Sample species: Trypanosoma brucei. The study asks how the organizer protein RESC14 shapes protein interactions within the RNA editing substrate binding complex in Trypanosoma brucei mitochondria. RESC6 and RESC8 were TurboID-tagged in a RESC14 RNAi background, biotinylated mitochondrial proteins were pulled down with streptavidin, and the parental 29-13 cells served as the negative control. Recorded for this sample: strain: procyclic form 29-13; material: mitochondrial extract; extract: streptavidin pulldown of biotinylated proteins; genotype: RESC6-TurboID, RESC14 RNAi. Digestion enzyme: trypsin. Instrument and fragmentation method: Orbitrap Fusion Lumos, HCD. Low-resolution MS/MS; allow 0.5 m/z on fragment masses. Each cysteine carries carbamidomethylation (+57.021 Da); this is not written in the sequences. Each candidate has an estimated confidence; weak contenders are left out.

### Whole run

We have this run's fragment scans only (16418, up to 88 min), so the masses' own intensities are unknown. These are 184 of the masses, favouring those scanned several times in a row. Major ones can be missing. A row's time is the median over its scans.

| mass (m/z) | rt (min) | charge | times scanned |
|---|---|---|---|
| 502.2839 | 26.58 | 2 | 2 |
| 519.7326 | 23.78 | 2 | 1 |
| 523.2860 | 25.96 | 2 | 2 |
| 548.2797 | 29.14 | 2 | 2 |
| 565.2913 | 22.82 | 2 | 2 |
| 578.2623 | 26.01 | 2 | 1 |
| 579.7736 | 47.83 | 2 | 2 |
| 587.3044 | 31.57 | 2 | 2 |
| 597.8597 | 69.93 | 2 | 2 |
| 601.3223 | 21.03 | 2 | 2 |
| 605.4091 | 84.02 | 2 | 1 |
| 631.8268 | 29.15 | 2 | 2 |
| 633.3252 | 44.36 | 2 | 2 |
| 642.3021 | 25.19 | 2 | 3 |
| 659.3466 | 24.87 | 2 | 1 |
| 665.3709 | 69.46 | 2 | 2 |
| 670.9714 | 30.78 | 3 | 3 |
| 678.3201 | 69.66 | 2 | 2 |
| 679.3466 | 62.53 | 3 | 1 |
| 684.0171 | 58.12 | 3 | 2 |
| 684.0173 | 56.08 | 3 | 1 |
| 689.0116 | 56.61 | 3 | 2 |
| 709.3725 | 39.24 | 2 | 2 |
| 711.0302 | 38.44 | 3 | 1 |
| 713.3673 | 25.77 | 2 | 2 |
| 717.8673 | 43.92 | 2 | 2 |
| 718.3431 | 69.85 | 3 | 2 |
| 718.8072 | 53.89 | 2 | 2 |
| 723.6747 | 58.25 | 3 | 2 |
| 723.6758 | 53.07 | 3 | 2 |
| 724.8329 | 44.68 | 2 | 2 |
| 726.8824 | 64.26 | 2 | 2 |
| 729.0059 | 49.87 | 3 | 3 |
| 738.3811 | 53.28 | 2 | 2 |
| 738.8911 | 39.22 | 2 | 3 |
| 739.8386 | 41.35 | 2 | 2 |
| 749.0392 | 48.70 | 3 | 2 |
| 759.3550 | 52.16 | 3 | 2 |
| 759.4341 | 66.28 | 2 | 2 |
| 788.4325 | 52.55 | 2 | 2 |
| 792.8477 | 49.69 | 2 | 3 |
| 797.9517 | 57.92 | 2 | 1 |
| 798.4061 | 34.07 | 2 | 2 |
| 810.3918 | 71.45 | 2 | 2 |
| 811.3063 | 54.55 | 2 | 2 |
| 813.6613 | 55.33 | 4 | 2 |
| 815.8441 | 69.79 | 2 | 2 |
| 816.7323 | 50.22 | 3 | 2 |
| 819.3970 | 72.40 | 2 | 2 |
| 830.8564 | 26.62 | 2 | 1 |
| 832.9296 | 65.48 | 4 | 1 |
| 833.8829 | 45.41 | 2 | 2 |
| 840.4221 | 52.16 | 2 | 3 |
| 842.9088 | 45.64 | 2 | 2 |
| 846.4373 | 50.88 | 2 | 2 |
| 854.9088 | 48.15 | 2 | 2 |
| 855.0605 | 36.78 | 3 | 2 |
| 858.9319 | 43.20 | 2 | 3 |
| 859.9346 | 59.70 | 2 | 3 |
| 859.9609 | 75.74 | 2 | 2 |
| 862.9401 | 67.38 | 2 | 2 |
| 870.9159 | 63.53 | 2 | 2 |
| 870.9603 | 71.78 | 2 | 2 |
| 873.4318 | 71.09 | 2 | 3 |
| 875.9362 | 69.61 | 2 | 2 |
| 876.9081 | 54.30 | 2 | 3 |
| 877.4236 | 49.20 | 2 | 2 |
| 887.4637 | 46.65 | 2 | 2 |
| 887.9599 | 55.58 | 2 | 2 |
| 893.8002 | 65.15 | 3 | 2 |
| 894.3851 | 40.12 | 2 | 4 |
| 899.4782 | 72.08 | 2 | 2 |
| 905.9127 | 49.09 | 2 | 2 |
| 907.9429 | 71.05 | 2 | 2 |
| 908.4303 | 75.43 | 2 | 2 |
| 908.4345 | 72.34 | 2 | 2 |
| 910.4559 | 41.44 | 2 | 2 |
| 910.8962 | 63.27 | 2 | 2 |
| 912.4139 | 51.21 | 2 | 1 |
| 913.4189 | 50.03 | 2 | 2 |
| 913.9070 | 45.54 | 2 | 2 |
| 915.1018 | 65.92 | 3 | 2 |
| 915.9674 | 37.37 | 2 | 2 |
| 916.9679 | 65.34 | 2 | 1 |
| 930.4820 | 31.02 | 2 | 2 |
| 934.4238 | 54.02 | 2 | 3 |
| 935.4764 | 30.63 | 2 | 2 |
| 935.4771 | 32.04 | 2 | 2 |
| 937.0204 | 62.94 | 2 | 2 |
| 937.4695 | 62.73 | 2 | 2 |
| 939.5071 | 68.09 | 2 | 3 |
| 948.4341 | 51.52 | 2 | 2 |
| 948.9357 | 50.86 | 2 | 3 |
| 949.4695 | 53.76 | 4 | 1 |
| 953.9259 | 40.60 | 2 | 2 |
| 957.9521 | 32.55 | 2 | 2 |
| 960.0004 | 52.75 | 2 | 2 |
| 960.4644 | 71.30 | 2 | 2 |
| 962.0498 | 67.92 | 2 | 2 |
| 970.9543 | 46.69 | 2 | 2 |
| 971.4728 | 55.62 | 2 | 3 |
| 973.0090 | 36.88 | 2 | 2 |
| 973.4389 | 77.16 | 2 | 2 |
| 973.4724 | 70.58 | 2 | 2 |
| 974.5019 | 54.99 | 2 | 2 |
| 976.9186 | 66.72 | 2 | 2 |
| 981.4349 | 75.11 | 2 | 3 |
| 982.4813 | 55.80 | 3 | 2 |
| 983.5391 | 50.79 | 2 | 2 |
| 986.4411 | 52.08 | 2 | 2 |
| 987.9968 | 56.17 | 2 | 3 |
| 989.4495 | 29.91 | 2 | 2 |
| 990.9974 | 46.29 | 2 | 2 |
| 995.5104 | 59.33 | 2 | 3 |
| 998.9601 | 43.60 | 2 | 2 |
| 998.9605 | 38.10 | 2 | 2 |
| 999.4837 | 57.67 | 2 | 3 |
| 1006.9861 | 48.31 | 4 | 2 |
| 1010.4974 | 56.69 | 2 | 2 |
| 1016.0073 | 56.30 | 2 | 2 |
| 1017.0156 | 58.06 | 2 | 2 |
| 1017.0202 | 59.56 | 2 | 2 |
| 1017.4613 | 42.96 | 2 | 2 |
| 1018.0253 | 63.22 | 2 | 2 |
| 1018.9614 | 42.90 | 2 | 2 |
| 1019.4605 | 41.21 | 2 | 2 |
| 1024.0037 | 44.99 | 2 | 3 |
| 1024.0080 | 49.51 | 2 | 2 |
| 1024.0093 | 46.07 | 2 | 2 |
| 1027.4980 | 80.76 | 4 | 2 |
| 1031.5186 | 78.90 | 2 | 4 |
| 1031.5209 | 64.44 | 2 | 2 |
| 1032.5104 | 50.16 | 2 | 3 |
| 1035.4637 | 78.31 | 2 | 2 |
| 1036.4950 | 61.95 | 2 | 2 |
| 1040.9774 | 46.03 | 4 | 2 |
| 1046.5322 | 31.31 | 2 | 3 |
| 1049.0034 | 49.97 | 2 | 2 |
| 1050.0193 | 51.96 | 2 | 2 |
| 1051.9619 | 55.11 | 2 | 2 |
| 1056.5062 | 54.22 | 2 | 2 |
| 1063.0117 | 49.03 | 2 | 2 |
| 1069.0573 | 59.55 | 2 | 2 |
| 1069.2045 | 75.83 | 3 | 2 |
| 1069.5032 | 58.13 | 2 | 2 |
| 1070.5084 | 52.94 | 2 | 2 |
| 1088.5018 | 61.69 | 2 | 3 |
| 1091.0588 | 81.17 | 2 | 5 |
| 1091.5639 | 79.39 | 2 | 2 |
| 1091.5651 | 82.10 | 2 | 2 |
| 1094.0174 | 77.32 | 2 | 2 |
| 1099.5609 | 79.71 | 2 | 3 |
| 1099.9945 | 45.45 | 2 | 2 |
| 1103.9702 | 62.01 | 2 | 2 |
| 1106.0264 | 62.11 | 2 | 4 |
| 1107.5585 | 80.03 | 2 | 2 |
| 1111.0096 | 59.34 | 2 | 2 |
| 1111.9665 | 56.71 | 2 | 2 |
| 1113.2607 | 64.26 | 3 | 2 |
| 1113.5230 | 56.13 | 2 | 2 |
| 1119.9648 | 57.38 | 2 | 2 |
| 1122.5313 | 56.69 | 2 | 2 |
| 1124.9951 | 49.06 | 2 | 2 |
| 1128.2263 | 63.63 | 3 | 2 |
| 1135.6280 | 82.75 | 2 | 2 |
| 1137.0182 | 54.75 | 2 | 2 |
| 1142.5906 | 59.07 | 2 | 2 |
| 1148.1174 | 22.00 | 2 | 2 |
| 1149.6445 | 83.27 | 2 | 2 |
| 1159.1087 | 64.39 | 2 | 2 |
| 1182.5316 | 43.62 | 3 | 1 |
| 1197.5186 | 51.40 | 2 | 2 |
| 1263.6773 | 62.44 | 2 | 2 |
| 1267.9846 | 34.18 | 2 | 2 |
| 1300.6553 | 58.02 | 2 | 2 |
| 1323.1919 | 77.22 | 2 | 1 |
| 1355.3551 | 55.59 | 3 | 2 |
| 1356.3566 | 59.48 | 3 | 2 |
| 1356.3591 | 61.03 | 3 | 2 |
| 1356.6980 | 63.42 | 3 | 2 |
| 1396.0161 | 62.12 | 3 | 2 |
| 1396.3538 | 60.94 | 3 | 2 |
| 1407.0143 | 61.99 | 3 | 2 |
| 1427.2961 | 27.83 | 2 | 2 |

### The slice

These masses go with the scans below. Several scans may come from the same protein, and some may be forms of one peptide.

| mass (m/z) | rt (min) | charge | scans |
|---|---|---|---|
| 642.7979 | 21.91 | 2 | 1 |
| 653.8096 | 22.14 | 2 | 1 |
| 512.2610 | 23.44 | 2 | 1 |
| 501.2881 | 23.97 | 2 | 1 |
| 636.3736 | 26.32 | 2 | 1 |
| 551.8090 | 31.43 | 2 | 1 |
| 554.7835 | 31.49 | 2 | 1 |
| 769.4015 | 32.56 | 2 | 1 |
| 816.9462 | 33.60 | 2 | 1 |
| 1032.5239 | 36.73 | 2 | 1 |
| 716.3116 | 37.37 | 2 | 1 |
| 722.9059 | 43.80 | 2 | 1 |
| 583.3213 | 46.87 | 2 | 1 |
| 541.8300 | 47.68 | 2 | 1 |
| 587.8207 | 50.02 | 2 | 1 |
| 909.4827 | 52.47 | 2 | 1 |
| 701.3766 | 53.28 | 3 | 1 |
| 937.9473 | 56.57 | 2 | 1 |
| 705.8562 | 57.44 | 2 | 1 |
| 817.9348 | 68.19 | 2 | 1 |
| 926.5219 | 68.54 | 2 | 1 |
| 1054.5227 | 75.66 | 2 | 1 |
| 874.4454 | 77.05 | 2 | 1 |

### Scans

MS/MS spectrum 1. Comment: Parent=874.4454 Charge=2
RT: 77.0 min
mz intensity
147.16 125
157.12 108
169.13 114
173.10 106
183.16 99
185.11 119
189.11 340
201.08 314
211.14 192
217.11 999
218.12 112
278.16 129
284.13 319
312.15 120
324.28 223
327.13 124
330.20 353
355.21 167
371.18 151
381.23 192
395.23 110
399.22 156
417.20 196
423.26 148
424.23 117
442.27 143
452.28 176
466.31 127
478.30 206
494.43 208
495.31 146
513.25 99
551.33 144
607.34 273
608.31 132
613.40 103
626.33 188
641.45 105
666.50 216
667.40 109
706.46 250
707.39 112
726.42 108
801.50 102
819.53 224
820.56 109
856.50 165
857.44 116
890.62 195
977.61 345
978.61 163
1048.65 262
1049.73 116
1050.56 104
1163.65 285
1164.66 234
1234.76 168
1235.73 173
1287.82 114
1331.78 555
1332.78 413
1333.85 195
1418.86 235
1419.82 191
Suggested sequence: SEISPADASALVESLMK (prob. 99%)
From: Pentacotripeptide-repeat region of PRORP domain-containing protein (Tb09.211.3720, Q38DD7)
Peaks accounted for: 147.16 y1, 189.11 a2, 217.11 b2, 278.16 y2, 312.15 b3-H2O, 330.20 b3, 399.22 b4-H2O, 417.20 b4, 478.30 y4, 607.34 y5, 608.31 y5 isotope, 666.50 y13++, 706.46 y6, 707.39 y6 isotope, 801.50 y7-H2O, 819.53 y7, 820.56 y7 isotope, 890.62 y8, 977.61 y9, 978.61 y9 isotope, 1048.65 y10, 1049.73 y10 isotope, 1163.65 y11, 1164.66 y11 isotope, 1234.76 y12, 1331.78 y13, 1332.78 y13 isotope, 1418.86 y14, 1419.82 y14 isotope

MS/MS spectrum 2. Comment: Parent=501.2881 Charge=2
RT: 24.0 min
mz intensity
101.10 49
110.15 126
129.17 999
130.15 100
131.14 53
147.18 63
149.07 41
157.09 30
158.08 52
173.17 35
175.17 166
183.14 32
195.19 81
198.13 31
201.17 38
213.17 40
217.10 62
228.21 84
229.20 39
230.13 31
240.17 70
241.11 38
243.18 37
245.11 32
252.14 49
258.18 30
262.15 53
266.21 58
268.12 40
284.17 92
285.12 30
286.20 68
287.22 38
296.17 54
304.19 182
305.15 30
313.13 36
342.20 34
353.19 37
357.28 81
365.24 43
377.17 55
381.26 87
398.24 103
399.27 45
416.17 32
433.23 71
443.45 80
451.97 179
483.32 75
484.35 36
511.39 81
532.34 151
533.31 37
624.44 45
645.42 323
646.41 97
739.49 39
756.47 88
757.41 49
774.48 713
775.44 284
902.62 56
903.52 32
Suggested sequence: VKELVEER (prob. 99%)
From: Pentacotripeptide-repeat region of PRORP domain-containing protein (Tb09.211.3720, Q38DD7)
Peaks accounted for: 175.17 y1, 228.21 b2, 286.20 y2-H2O, 304.19 y2, 357.28 b3, 433.23 y3, 451.97 y7++, 532.34 y4, 533.31 y4 isotope, 645.42 y5, 646.41 y5 isotope, 756.47 y6-H2O, 774.48 y6, 775.44 y6 isotope, 902.62 y7, 903.52 y7 isotope

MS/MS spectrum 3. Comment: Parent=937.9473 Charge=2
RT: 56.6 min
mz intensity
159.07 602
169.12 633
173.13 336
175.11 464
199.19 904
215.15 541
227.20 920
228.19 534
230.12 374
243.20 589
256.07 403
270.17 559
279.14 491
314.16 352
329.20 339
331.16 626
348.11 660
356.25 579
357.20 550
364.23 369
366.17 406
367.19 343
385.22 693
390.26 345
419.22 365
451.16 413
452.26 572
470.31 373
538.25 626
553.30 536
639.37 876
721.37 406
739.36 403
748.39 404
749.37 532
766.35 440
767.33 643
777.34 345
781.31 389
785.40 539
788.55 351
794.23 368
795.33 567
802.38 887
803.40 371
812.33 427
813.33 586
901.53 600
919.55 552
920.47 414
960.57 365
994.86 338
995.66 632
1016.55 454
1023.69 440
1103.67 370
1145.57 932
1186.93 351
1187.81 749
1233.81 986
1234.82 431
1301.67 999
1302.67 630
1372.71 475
Suggested sequence: ILEFAGVEDVYTSSCGK (prob. 99%)
From: Small ribosomal subunit protein uS5 (Tb10.61.1960, Q388D3)
Peaks accounted for: 199.19 a2, 227.20 b2, 356.25 b3, 364.23 y3, 451.16 y4, 538.25 y5, 639.37 y6, 802.38 y7, 803.40 y7 isotope, 901.53 y8, 1016.55 y9, 1145.57 y10, 1301.67 y12, 1302.67 y12 isotope, 1372.71 y13

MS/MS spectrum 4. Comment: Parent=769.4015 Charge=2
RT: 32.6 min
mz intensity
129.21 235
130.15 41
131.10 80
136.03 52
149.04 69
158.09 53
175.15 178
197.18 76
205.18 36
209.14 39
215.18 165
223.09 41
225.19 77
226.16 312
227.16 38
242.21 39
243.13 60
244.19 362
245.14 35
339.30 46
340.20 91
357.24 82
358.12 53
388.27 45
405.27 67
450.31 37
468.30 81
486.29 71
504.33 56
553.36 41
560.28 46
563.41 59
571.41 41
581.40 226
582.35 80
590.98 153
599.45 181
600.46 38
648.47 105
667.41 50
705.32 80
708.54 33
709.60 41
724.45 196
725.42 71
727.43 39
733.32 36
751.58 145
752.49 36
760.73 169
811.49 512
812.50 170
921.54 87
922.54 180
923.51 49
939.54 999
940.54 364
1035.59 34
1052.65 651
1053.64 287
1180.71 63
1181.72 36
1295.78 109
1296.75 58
Suggested sequence: ELDKIQSGYVTER (prob. 99%)
From: Uncharacterized protein (Tb07.28B13.550, Q57WG6)
Peaks accounted for: 136.03 Imm-Y, 158.09 y1-NH3, 175.15 y1, 215.18 a2, 225.19 b2-H2O, 243.13 b2, 340.20 b3-H2O, 388.27 y3-NH3, 405.27 y3, 468.30 b4-H2O, 486.29 b4, 504.33 y4, 571.41 a5, 581.40 b5-H2O, 590.98 y10++, 599.45 b5, 600.46 b5 isotope, 648.47 y11++, 667.41 y5, 705.32 y12++, 709.60 b6-H2O, 724.45 y6, 725.42 y6 isotope, 727.43 b6, 760.73 prec-H2O++, 811.49 y7, 812.50 y7 isotope, 921.54 y8-H2O, 922.54 y8-NH3, 923.51 y8-NH3 isotope, 939.54 y8, 940.54 y8 isotope, 1035.59 y9-NH3, 1052.65 y9, 1053.64 y9 isotope, 1180.71 y10, 1181.72 y10 isotope, 1295.78 y11, 1296.75 y11 isotope

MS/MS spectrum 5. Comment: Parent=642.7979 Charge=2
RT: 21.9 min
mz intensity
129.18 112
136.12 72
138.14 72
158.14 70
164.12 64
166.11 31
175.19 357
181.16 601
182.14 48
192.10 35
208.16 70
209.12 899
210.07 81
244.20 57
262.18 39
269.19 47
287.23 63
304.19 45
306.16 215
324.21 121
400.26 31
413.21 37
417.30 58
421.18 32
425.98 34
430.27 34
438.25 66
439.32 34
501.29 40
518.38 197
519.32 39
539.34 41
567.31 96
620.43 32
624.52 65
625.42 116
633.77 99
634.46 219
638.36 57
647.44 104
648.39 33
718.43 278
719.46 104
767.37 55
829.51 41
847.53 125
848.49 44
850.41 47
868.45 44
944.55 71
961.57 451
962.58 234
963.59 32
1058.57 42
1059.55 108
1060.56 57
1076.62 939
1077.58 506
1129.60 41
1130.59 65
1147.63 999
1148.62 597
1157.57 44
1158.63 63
Suggested sequence: HADNEAETIER (prob. 99%)
From: Uncharacterized protein (Tb07.28B13.550, Q57WG6)
Peaks accounted for: 158.14 y1-NH3, 175.19 y1, 181.16 a2, 209.12 b2, 287.23 y2-NH3, 304.19 y2, 306.16 b3-H2O, 324.21 b3, 400.26 y3-NH3, 417.30 y3, 421.18 b4-NH3, 438.25 b4, 501.29 y4-NH3, 518.38 y4, 519.32 y4 isotope, 567.31 b5, 620.43 b6-H2O, 633.77 prec-H2O++, 638.36 b6, 647.44 y5, 648.39 y5 isotope, 718.43 y6, 719.46 y6 isotope, 767.37 b7, 829.51 y7-H2O, 847.53 y7, 848.49 y7 isotope, 850.41 b8-H2O, 868.45 b8, 944.55 y8-NH3, 961.57 y8, 962.58 y8 isotope, 1058.57 y9-H2O, 1059.55 y9-NH3, 1060.56 y9-NH3 isotope, 1076.62 y9, 1077.58 y9 isotope, 1129.60 y10-H2O, 1130.59 y10-NH3, 1147.63 y10, 1148.62 y10 isotope

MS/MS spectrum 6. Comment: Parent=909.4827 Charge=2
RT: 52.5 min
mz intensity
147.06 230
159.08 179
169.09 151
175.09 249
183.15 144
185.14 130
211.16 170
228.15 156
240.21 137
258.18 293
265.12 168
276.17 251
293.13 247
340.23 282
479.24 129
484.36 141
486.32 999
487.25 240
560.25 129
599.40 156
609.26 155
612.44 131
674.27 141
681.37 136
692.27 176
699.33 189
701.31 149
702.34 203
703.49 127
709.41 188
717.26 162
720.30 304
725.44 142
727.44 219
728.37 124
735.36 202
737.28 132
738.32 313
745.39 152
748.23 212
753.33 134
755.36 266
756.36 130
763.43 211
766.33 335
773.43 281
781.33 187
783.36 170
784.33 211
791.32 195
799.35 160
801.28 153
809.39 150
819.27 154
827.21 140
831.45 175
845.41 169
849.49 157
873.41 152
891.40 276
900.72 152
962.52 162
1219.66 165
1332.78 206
Suggested sequence: YEEGEKLLQEIPLEK (prob. 99%)
From: Pentacotripeptide-repeat region of PRORP domain-containing protein (Tb09.211.3720, Q38DD7)
Peaks accounted for: 147.06 y1, 258.18 y2-H2O, 265.12 a2, 276.17 y2, 293.13 b2, 479.24 b4, 486.32 y4, 487.25 y4 isotope, 599.40 y5, 831.45 b7-H2O, 849.49 b7, 900.72 prec-H2O++, 962.52 b8, 1219.66 b10, 1332.78 b11

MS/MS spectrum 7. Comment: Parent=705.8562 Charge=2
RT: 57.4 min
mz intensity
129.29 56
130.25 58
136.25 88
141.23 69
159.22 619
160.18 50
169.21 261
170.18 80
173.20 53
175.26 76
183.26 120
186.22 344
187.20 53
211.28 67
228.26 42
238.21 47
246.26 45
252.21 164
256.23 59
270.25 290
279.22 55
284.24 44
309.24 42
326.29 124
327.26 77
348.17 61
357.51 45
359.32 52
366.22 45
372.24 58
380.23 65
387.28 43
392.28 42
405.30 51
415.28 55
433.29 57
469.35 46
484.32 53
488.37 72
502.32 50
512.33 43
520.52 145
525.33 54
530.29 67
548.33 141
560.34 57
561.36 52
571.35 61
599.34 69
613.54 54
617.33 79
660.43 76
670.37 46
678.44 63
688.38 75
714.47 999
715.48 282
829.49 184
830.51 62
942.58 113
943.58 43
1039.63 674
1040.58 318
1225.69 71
Suggested sequence: GQWPLDPEELAR (prob. 99%)
From: Uncharacterized protein (Tb07.28B13.550, Q57WG6)
Peaks accounted for: 159.22 Imm-W, 169.21 b2-NH3, 175.26 y1, 186.22 b2, 228.26 y2-H2O, 246.26 y2, 359.32 y3, 372.24 b3, 415.28 y7++, 469.35 b4, 488.37 y4, 520.52 y9++, 599.34 y5-H2O, 613.54 y10++, 617.33 y5, 714.47 y6, 715.48 y6 isotope, 829.49 y7, 830.51 y7 isotope, 942.58 y8, 943.58 y8 isotope, 1039.63 y9, 1040.58 y9 isotope, 1225.69 y10

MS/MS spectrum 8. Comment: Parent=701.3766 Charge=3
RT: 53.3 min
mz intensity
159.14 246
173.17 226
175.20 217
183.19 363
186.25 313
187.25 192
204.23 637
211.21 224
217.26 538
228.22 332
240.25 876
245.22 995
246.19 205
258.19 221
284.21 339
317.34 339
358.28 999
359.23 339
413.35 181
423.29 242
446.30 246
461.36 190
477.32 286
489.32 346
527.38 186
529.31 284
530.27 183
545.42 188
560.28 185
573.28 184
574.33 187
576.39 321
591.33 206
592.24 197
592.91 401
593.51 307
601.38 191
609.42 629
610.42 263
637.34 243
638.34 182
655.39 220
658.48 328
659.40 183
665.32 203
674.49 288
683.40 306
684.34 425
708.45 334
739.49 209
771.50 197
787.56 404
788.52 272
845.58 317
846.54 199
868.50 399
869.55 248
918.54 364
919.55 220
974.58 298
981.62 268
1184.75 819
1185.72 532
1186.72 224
Suggested sequence: ATEKPFLMPIEHVYEIGK (prob. 99%)
From: Elongation factor TU, putative (Tb10.389.0070, Q388R1)
Peaks accounted for: 173.17 b2, 186.25 y2-H2O, 204.23 y2, 284.21 b3-H2O, 317.34 y3, 413.35 b4-NH3, 423.29 y7++, 446.30 y4, 477.32 y12+++, 527.38 b5, 591.33 y5-H2O, 592.91 y10++, 601.38 y15+++, 609.42 y5, 610.42 y5 isotope, 658.48 y11++, 674.49 b6, 708.45 y6, 787.56 b7, 845.58 y7, 846.54 y7 isotope, 918.54 b8, 919.55 b8 isotope, 974.58 y8, 1184.75 y10, 1185.72 y10 isotope

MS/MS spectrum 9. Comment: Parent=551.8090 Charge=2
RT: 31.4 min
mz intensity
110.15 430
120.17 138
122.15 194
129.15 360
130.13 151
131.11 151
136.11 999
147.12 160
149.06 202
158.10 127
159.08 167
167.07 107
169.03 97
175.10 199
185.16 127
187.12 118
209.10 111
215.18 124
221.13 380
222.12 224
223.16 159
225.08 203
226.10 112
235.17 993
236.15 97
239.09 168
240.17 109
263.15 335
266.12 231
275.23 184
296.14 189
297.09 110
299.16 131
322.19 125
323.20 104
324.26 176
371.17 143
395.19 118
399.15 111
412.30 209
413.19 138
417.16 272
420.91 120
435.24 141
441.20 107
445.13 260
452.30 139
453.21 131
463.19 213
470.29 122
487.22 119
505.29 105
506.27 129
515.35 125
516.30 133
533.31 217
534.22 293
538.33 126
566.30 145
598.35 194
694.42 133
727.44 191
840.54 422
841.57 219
Suggested sequence: YVLEWHKK (prob. 99%)
From: Uncharacterized protein (Tb09.160.3800, Q38F25)
Peaks accounted for: 110.15 Imm-H, 129.15 y1-H2O, 147.12 y1, 159.08 Imm-W, 235.17 a2, 263.15 b2, 275.23 y2, 412.30 y3, 420.91 y6++, 505.29 b4, 598.35 y4, 727.44 y5, 840.54 y6, 841.57 y6 isotope

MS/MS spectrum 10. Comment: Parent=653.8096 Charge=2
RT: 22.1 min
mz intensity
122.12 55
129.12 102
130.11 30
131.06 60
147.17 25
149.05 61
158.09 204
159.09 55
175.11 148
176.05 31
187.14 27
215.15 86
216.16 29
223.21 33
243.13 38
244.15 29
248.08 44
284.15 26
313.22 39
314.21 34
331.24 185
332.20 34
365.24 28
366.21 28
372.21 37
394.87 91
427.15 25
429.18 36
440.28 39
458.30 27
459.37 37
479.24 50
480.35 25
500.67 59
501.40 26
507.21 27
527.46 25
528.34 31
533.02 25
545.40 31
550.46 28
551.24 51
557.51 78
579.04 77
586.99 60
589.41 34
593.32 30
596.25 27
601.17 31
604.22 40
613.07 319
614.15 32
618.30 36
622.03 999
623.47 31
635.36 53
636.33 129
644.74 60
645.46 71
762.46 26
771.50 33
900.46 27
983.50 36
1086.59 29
Suggested sequence: ELM[Oxidation]ENEVDRR (prob. 99%)
From: Uncharacterized protein (Tb07.28B13.550, Q57WG6)
Peaks accounted for: 158.09 y1-NH3, 175.11 y1, 215.15 a2, 243.13 b2, 313.22 y2-H2O, 331.24 y2, 372.21 b3-H2O, 394.87 y6++, 429.18 y3-NH3, 528.34 y4-NH3, 545.40 y4, 762.46 b6, 900.46 y7-NH3

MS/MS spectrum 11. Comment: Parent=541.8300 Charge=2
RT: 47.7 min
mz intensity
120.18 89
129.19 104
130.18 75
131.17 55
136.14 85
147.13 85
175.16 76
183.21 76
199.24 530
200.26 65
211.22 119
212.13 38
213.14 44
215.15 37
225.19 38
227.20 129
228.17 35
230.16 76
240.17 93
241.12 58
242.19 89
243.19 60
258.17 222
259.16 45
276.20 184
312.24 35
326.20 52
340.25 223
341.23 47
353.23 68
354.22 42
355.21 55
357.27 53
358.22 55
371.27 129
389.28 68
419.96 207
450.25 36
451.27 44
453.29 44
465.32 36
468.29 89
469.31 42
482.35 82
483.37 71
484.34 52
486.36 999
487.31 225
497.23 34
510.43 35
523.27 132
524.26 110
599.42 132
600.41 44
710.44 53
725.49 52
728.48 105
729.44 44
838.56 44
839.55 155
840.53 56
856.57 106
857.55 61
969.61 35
Against scan 6, the neutral mass is about 735.31 Da lighter. Recurring here: scan 6's y1, y2, y4 and y5. Shifted by that mass: that scan's b8 to 227.20 (b2 here), b10 to 484.34 (b4 here).
Suggested sequence: LLQEIPLEK (prob. 99%)
From: Pentacotripeptide-repeat region of PRORP domain-containing protein (Tb09.211.3720, Q38DD7)
Peaks accounted for: 129.19 y1-H2O, 147.13 y1, 199.24 a2, 227.20 b2, 258.17 y2-H2O, 276.20 y2, 355.21 b3, 371.27 y3-H2O, 389.28 y3, 419.96 y7-H2O++, 468.29 y4-H2O, 484.34 b4, 486.36 y4, 487.31 y4 isotope, 599.42 y5, 600.41 y5 isotope, 710.44 y6-H2O, 728.48 y6, 729.44 y6 isotope, 838.56 y7-H2O, 839.55 y7-NH3, 840.53 y7-NH3 isotope, 856.57 y7, 857.55 y7 isotope, 969.61 y8

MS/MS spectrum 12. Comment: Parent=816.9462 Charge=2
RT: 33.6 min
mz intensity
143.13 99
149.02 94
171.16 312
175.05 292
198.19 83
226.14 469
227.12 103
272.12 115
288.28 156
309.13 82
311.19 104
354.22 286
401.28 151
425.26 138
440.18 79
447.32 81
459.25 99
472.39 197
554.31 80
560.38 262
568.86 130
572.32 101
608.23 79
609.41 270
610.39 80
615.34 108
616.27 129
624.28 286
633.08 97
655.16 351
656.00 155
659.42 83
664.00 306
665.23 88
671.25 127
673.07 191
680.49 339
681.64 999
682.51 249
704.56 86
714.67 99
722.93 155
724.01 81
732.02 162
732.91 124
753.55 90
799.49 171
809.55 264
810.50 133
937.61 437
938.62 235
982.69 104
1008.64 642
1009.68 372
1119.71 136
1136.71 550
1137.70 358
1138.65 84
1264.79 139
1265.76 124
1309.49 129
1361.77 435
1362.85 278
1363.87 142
Suggested sequence: VATPQQAQEAHALIR (prob. 99%)
From: Triosephosphate isomerase, glycosomal (P04789)
Peaks accounted for: 143.13 a2, 171.16 b2, 175.05 y1, 272.12 b3, 288.28 y2, 401.28 y3, 472.39 y4, 568.86 y10++, 608.23 b6-NH3, 609.41 y5, 610.39 y5 isotope, 633.08 y11++, 680.49 y6, 681.64 y12++, 732.02 y13++, 809.55 y7, 810.50 y7 isotope, 937.61 y8, 938.62 y8 isotope, 1008.64 y9, 1009.68 y9 isotope, 1136.71 y10, 1137.70 y10 isotope, 1264.79 y11, 1265.76 y11 isotope, 1361.77 y12, 1362.85 y12 isotope

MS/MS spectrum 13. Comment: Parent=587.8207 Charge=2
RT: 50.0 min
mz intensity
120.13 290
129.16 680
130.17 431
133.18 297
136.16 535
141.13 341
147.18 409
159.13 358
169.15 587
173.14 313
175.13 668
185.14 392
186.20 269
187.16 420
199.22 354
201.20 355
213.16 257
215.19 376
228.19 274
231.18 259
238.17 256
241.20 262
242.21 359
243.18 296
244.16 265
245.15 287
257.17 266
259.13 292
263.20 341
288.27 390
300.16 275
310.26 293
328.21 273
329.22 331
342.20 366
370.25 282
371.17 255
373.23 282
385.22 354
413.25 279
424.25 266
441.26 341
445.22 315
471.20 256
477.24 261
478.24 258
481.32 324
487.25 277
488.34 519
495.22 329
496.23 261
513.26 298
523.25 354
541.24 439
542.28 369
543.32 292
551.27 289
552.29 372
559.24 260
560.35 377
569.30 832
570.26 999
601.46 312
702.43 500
Suggested sequence: EETLTLAELR (prob. 90%)
From: Uncharacterized protein (Tb07.28B13.550, Q57WG6)
Peaks accounted for: 175.13 y1, 231.18 a2, 241.20 b2-H2O, 259.13 b2, 288.27 y2, 342.20 b3-H2O, 471.20 y4-NH3, 488.34 y4, 601.46 y5, 702.43 y6

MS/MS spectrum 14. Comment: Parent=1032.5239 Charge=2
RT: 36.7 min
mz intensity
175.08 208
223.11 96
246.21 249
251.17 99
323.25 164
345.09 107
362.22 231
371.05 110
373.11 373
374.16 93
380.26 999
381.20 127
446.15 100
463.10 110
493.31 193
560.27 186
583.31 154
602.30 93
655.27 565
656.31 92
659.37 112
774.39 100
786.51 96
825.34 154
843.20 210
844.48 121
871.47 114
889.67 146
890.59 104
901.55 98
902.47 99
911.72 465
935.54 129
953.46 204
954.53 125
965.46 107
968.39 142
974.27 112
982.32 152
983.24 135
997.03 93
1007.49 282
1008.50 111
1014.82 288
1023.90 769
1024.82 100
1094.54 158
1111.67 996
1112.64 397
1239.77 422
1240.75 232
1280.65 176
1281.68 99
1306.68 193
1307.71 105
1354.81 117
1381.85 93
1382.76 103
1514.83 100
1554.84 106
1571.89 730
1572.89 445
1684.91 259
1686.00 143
Suggested sequence: ELHIGCDKPLGGNANEIAR (prob. 99%)
From: Uncharacterized protein (Tb07.28B13.550, Q57WG6)
Peaks accounted for: 175.08 y1, 246.21 y2, 362.22 b3-H2O, 380.26 b3, 381.20 b3 isotope, 493.31 b4, 602.30 y5, 786.51 y15++, 825.34 b7, 843.20 y16++, 844.48 y8, 901.55 y9, 911.72 y17++, 935.54 b8-H2O, 953.46 b8, 954.53 b8 isotope, 1023.90 prec-H2O++, 1111.67 y11, 1112.64 y11 isotope, 1239.77 y12, 1240.75 y12 isotope, 1354.81 y13, 1514.83 y14, 1554.84 y15-NH3, 1571.89 y15, 1572.89 y15 isotope, 1684.91 y16, 1686.00 y16 isotope

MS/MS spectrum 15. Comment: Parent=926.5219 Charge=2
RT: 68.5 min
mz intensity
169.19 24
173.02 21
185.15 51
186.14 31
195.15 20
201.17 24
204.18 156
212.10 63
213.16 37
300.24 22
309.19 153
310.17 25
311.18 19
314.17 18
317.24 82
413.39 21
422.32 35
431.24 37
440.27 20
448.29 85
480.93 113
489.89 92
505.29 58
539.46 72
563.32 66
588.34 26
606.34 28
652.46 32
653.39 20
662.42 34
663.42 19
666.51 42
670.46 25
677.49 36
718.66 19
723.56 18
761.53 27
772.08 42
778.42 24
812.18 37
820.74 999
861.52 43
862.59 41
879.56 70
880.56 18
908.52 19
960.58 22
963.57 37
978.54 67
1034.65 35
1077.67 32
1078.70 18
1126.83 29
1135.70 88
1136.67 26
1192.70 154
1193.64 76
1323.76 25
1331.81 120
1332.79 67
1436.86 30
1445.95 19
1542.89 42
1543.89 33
Suggested sequence: LVPPNPVTATTVVDMLGK (prob. 99%)
From: Pentacotripeptide-repeat region of PRORP domain-containing protein (Tb09.211.3720, Q38DD7)
Peaks accounted for: 185.15 a2, 195.15 b2-H2O, 204.18 y2, 300.24 y3-NH3, 317.24 y3, 431.24 y4-NH3, 448.29 y4, 563.32 y5, 662.42 y6, 663.42 y6 isotope, 666.51 y13++, 761.53 y7, 772.08 y15++, 820.74 y16++, 963.57 y9, 1034.65 y10, 1135.70 y11, 1136.67 y11 isotope, 1331.81 y13, 1332.79 y13 isotope, 1542.89 y15, 1543.89 y15 isotope

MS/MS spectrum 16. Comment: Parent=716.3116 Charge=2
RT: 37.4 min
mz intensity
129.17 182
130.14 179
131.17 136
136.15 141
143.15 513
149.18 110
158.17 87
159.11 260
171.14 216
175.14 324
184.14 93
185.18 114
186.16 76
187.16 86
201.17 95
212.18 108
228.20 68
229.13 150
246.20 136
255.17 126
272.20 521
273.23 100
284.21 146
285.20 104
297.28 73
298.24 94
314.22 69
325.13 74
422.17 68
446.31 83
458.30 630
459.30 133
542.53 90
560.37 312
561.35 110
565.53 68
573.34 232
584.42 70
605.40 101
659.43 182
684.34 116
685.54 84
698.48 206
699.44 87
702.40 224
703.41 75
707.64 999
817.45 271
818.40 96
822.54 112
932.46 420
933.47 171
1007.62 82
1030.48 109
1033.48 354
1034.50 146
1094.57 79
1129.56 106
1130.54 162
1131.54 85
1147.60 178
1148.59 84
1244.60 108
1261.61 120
Suggested sequence: GLNNTDDEDWPR (prob. 99%)
From: Uncharacterized protein (Tb07.28B13.550, Q57WG6)
Peaks accounted for: 143.15 a2, 158.17 y1-NH3, 159.11 Imm-W, 171.14 b2, 175.14 y1, 255.17 y2-NH3, 272.20 y2, 285.20 b3, 458.30 y3, 459.30 y3 isotope, 565.53 y9-H2O++, 573.34 y4, 684.34 y5-H2O, 702.40 y5, 703.41 y5 isotope, 707.64 prec-H2O++, 817.45 y6, 818.40 y6 isotope, 932.46 y7, 933.47 y7 isotope, 1033.48 y8, 1034.50 y8 isotope, 1129.56 y9-H2O, 1130.54 y9-NH3, 1131.54 y9-NH3 isotope, 1147.60 y9, 1148.59 y9 isotope, 1261.61 y10

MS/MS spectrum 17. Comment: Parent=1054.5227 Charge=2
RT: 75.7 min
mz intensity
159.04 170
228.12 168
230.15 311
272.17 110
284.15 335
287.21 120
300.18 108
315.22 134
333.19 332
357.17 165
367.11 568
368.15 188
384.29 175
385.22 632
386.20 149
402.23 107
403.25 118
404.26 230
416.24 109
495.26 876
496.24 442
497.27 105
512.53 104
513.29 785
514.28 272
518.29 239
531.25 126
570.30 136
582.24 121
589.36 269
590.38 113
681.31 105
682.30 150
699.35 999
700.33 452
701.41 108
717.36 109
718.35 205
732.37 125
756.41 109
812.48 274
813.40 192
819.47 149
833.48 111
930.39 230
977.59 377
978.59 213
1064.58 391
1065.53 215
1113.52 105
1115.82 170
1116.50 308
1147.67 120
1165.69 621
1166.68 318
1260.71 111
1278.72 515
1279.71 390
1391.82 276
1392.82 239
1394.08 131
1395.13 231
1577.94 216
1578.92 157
Suggested sequence: no confident match

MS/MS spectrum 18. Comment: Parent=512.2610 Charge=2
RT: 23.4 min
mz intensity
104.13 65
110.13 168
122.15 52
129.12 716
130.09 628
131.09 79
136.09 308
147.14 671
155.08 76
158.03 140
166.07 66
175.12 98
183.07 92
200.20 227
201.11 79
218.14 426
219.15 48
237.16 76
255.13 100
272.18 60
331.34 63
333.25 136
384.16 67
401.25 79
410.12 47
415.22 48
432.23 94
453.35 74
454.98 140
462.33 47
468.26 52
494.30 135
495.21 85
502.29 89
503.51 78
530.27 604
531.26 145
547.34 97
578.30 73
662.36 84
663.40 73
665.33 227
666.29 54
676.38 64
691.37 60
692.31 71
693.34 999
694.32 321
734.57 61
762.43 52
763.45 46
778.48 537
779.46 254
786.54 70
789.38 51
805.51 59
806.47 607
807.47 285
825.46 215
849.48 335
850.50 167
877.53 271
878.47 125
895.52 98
Suggested sequence: DREEYLAK (prob. 90%)
Peaks accounted for: 129.12 y1-H2O, 136.09 Imm-Y, 147.14 y1, 200.20 y2-H2O, 218.14 y2, 255.13 b2-NH3, 272.18 b2, 331.34 y3, 384.16 b3-NH3, 401.25 b3, 454.98 y7++, 494.30 y4, 502.29 a4, 530.27 b4, 531.26 b4 isotope, 665.33 a5, 676.38 b5-NH3, 693.34 b5, 694.32 b5 isotope, 789.38 b6-NH3, 806.47 b6, 807.47 b6 isotope, 877.53 b7, 878.47 b7 isotope

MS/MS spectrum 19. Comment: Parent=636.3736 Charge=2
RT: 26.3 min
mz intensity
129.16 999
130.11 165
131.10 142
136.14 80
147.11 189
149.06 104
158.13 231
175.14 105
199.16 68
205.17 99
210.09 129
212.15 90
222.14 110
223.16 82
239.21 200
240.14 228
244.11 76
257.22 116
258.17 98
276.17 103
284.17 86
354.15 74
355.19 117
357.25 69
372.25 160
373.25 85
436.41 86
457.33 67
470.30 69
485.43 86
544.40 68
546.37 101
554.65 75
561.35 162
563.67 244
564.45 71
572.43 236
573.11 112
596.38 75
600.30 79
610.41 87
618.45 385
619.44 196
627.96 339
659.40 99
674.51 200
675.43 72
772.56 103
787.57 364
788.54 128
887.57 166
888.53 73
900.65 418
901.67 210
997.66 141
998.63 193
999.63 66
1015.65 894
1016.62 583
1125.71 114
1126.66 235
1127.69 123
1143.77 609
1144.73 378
Suggested sequence: KQDILLREEK (prob. 99%)
From: Uncharacterized protein (Tb07.28B13.550, Q57WG6)
Peaks accounted for: 129.16 y1-H2O, 147.11 y1, 239.21 b2-H2O, 240.14 b2-NH3, 257.22 b2, 276.17 y2, 354.15 b3-H2O, 355.19 b3-NH3, 372.25 b3, 457.33 a4, 485.43 b4, 544.40 y4-NH3, 561.35 y4, 572.43 y9++, 674.51 y5, 675.43 y5 isotope, 787.57 y6, 788.54 y6 isotope, 900.65 y7, 901.67 y7 isotope, 997.66 y8-H2O, 998.63 y8-NH3, 999.63 y8-NH3 isotope, 1015.65 y8, 1016.62 y8 isotope, 1125.71 b9, 1126.66 y9-NH3, 1127.69 y9-NH3 isotope, 1143.77 y9, 1144.73 y9 isotope

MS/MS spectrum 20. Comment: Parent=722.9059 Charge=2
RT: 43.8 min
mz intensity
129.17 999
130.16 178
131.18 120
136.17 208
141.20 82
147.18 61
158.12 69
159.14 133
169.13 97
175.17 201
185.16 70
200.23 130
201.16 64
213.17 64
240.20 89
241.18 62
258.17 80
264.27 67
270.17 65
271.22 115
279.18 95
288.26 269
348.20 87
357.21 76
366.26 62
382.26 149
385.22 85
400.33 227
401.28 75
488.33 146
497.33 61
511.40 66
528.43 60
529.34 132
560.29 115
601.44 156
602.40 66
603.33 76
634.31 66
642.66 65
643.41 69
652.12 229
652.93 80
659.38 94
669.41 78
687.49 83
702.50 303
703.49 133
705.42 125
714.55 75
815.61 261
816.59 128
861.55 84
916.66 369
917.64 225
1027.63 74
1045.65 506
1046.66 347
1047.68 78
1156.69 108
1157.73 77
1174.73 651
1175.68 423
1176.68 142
Relative to scan 13, the neutral mass is about 270.17 Da heavier. The peaks in common include that scan's y1, y2, y4, y5 and y6. Moved by the same mass: that scan's b2 to 529.34 (b5 here).
Suggested sequence: AAKEETLTLAELR (prob. 99%)
From: Uncharacterized protein (Tb07.28B13.550, Q57WG6)
Peaks accounted for: 158.12 y1-NH3, 175.17 y1, 270.17 y2-H2O, 271.22 b3, 288.26 y2, 382.26 b4-H2O, 400.33 b4, 401.28 b4 isotope, 488.33 y4, 511.40 b5-H2O, 529.34 b5, 601.44 y5, 652.12 y11++, 687.49 y12++, 702.50 y6, 703.49 y6 isotope, 815.61 y7, 816.59 y7 isotope, 916.66 y8, 917.64 y8 isotope, 1027.63 y9-H2O, 1045.65 y9, 1046.66 y9 isotope, 1156.69 y10-H2O, 1174.73 y10, 1175.68 y10 isotope

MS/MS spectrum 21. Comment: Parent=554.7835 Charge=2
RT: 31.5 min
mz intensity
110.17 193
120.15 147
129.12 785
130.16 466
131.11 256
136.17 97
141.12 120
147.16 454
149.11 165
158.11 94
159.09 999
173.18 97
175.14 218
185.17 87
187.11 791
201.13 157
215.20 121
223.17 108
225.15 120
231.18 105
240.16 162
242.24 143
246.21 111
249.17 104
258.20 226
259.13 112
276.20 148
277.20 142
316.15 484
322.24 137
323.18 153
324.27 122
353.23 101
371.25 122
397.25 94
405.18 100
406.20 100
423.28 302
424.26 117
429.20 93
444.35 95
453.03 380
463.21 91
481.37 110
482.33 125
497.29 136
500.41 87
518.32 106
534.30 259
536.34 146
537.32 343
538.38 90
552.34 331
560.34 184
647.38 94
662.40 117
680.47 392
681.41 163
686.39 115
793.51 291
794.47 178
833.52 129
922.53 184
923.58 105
Suggested sequence: DAELKEFEK (prob. 99%)
From: Elongation factor TU, putative (Tb10.389.0070, Q388R1)
Peaks accounted for: 120.15 Imm-F, 129.12 y1-H2O, 147.16 y1, 159.09 a2, 187.11 b2, 258.20 y2-H2O, 276.20 y2, 316.15 b3, 397.25 y6++, 423.28 y3, 424.26 y3 isotope, 429.20 b4, 497.29 y8++, 534.30 y4-H2O, 552.34 y4, 662.40 y5-H2O, 680.47 y5, 681.41 y5 isotope, 686.39 b6, 793.51 y6, 794.47 y6 isotope, 833.52 b7, 922.53 y7, 923.58 y7 isotope

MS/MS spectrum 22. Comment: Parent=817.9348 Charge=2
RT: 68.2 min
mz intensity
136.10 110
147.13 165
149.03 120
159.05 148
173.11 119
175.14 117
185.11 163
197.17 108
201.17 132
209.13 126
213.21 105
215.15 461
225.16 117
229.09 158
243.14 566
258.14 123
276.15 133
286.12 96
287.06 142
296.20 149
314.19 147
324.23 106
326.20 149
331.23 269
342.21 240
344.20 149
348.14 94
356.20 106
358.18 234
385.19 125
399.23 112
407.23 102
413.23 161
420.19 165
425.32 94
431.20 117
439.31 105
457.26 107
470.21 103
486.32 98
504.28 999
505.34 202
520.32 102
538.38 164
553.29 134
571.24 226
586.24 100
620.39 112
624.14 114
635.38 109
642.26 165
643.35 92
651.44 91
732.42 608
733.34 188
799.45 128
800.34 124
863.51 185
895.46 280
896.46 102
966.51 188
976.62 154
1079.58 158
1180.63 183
Suggested sequence: ELVLTLAYPMPMEK (prob. 99%)
From: Elongation factor TU, putative (Tb10.389.0070, Q388R1)
Peaks accounted for: 136.10 Imm-Y, 147.13 y1, 215.15 a2, 225.16 b2-H2O, 243.14 b2, 276.15 y2, 314.19 a3, 324.23 b3-H2O, 342.21 b3, 407.23 y3, 486.32 y4-H2O, 504.28 y4, 505.34 y4 isotope, 538.38 b5-H2O, 635.38 y5, 651.44 b6-H2O, 732.42 y6, 733.34 y6 isotope, 895.46 y7, 896.46 y7 isotope, 966.51 y8, 1079.58 y9, 1180.63 y10

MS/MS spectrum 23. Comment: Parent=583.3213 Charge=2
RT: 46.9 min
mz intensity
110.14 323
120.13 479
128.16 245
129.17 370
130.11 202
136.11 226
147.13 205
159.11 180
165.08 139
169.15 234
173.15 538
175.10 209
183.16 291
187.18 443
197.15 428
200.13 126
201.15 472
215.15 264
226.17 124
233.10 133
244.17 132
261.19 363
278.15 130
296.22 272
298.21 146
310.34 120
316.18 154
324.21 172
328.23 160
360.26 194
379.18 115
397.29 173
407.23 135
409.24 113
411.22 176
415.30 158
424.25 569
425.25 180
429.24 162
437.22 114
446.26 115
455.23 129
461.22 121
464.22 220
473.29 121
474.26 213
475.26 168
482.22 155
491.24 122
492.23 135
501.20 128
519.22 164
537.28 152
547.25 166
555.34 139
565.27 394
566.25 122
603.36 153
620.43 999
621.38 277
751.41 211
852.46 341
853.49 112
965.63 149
Suggested sequence: VTITMPVYNK (prob. 99%)
From: Pentacotripeptide-repeat region of PRORP domain-containing protein (Tb09.211.3720, Q38DD7)
Peaks accounted for: 129.17 y1-H2O, 136.11 Imm-Y, 147.13 y1, 173.15 a2, 183.16 b2-H2O, 201.15 b2, 244.17 y2-NH3, 261.19 y2, 296.22 b3-H2O, 397.29 b4-H2O, 407.23 y3-NH3, 415.30 b4, 424.25 y3, 425.25 y3 isotope, 603.36 y5-NH3, 620.43 y5, 621.38 y5 isotope, 751.41 y6, 852.46 y7, 853.49 y7 isotope, 965.63 y8

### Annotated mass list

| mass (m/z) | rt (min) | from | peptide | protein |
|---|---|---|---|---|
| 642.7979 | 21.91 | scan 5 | HADNEAETIER | Tb07.28B13.550 |
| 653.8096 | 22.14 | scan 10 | ELM[Oxidation]ENEVDRR | Tb07.28B13.550 |
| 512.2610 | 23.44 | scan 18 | DREEYLAK | - |
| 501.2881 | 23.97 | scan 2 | VKELVEER | Pentacotripeptide-repeat region of PRORP domain-containing protein (Q38DD7) |
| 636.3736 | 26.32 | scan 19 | KQDILLREEK | Tb07.28B13.550 |
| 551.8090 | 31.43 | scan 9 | YVLEWHKK | Uncharacterized protein (Q38F25) |
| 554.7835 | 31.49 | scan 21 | DAELKEFEK | Elongation factor TU, putative (Q388R1) |
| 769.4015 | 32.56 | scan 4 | ELDKIQSGYVTER | Tb07.28B13.550 |
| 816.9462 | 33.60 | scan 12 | VATPQQAQEAHALIR | Triosephosphate isomerase, glycosomal (P04789) |
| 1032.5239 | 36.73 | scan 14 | ELHIGCDKPLGGNANEIAR | Tb07.28B13.550 |
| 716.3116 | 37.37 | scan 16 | GLNNTDDEDWPR | Tb07.28B13.550 |
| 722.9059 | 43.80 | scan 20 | AAKEETLTLAELR | Tb07.28B13.550 |
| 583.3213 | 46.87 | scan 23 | VTITMPVYNK | Pentacotripeptide-repeat region of PRORP domain-containing protein (Q38DD7) |
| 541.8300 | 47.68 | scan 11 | LLQEIPLEK | Pentacotripeptide-repeat region of PRORP domain-containing protein (Q38DD7) |
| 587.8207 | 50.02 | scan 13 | EETLTLAELR | Tb07.28B13.550 |
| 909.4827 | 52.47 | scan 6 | YEEGEKLLQEIPLEK | Pentacotripeptide-repeat region of PRORP domain-containing protein (Q38DD7) |
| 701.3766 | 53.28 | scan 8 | ATEKPFLMPIEHVYEIGK | Elongation factor TU, putative (Q388R1) |
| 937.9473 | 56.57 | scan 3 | ILEFAGVEDVYTSSCGK | Small ribosomal subunit protein uS5 (Q388D3) |
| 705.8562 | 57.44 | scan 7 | GQWPLDPEELAR | Tb07.28B13.550 |
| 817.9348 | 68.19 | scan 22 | ELVLTLAYPMPMEK | Elongation factor TU, putative (Q388R1) |
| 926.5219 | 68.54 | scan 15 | LVPPNPVTATTVVDMLGK | Pentacotripeptide-repeat region of PRORP domain-containing protein (Q38DD7) |
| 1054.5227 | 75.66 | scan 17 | unlabelled | - |
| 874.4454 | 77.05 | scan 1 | SEISPADASALVESLMK | Pentacotripeptide-repeat region of PRORP domain-containing protein (Q38DD7) |

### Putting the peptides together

- Scans 1, 2, 6, 11, 15 and 23: 6 peptides of Pentacotripeptide-repeat region of PRORP domain-containing protein (Tb09.211.3720, Q38DD7). These scans cover residues 103-119, 195-209, 683-692, 716-733 and 811-818 of its 1022 residues.
- Scans 4, 5, 7, 10, 13, 14, 16, 19 and 20: 9 peptides of Uncharacterized protein (Tb07.28B13.550, Q57WG6). These scans cover residues 62-71, 75-106, 128-137, 162-172, 256-268, 331-342 and 455-466 of its 482 residues.
- Scans 8, 21 and 22: 3 peptides of Elongation factor TU, putative (Tb10.389.0070, Q388R1). These scans cover residues 219-236, 391-399 and 410-423 of its 470 residues.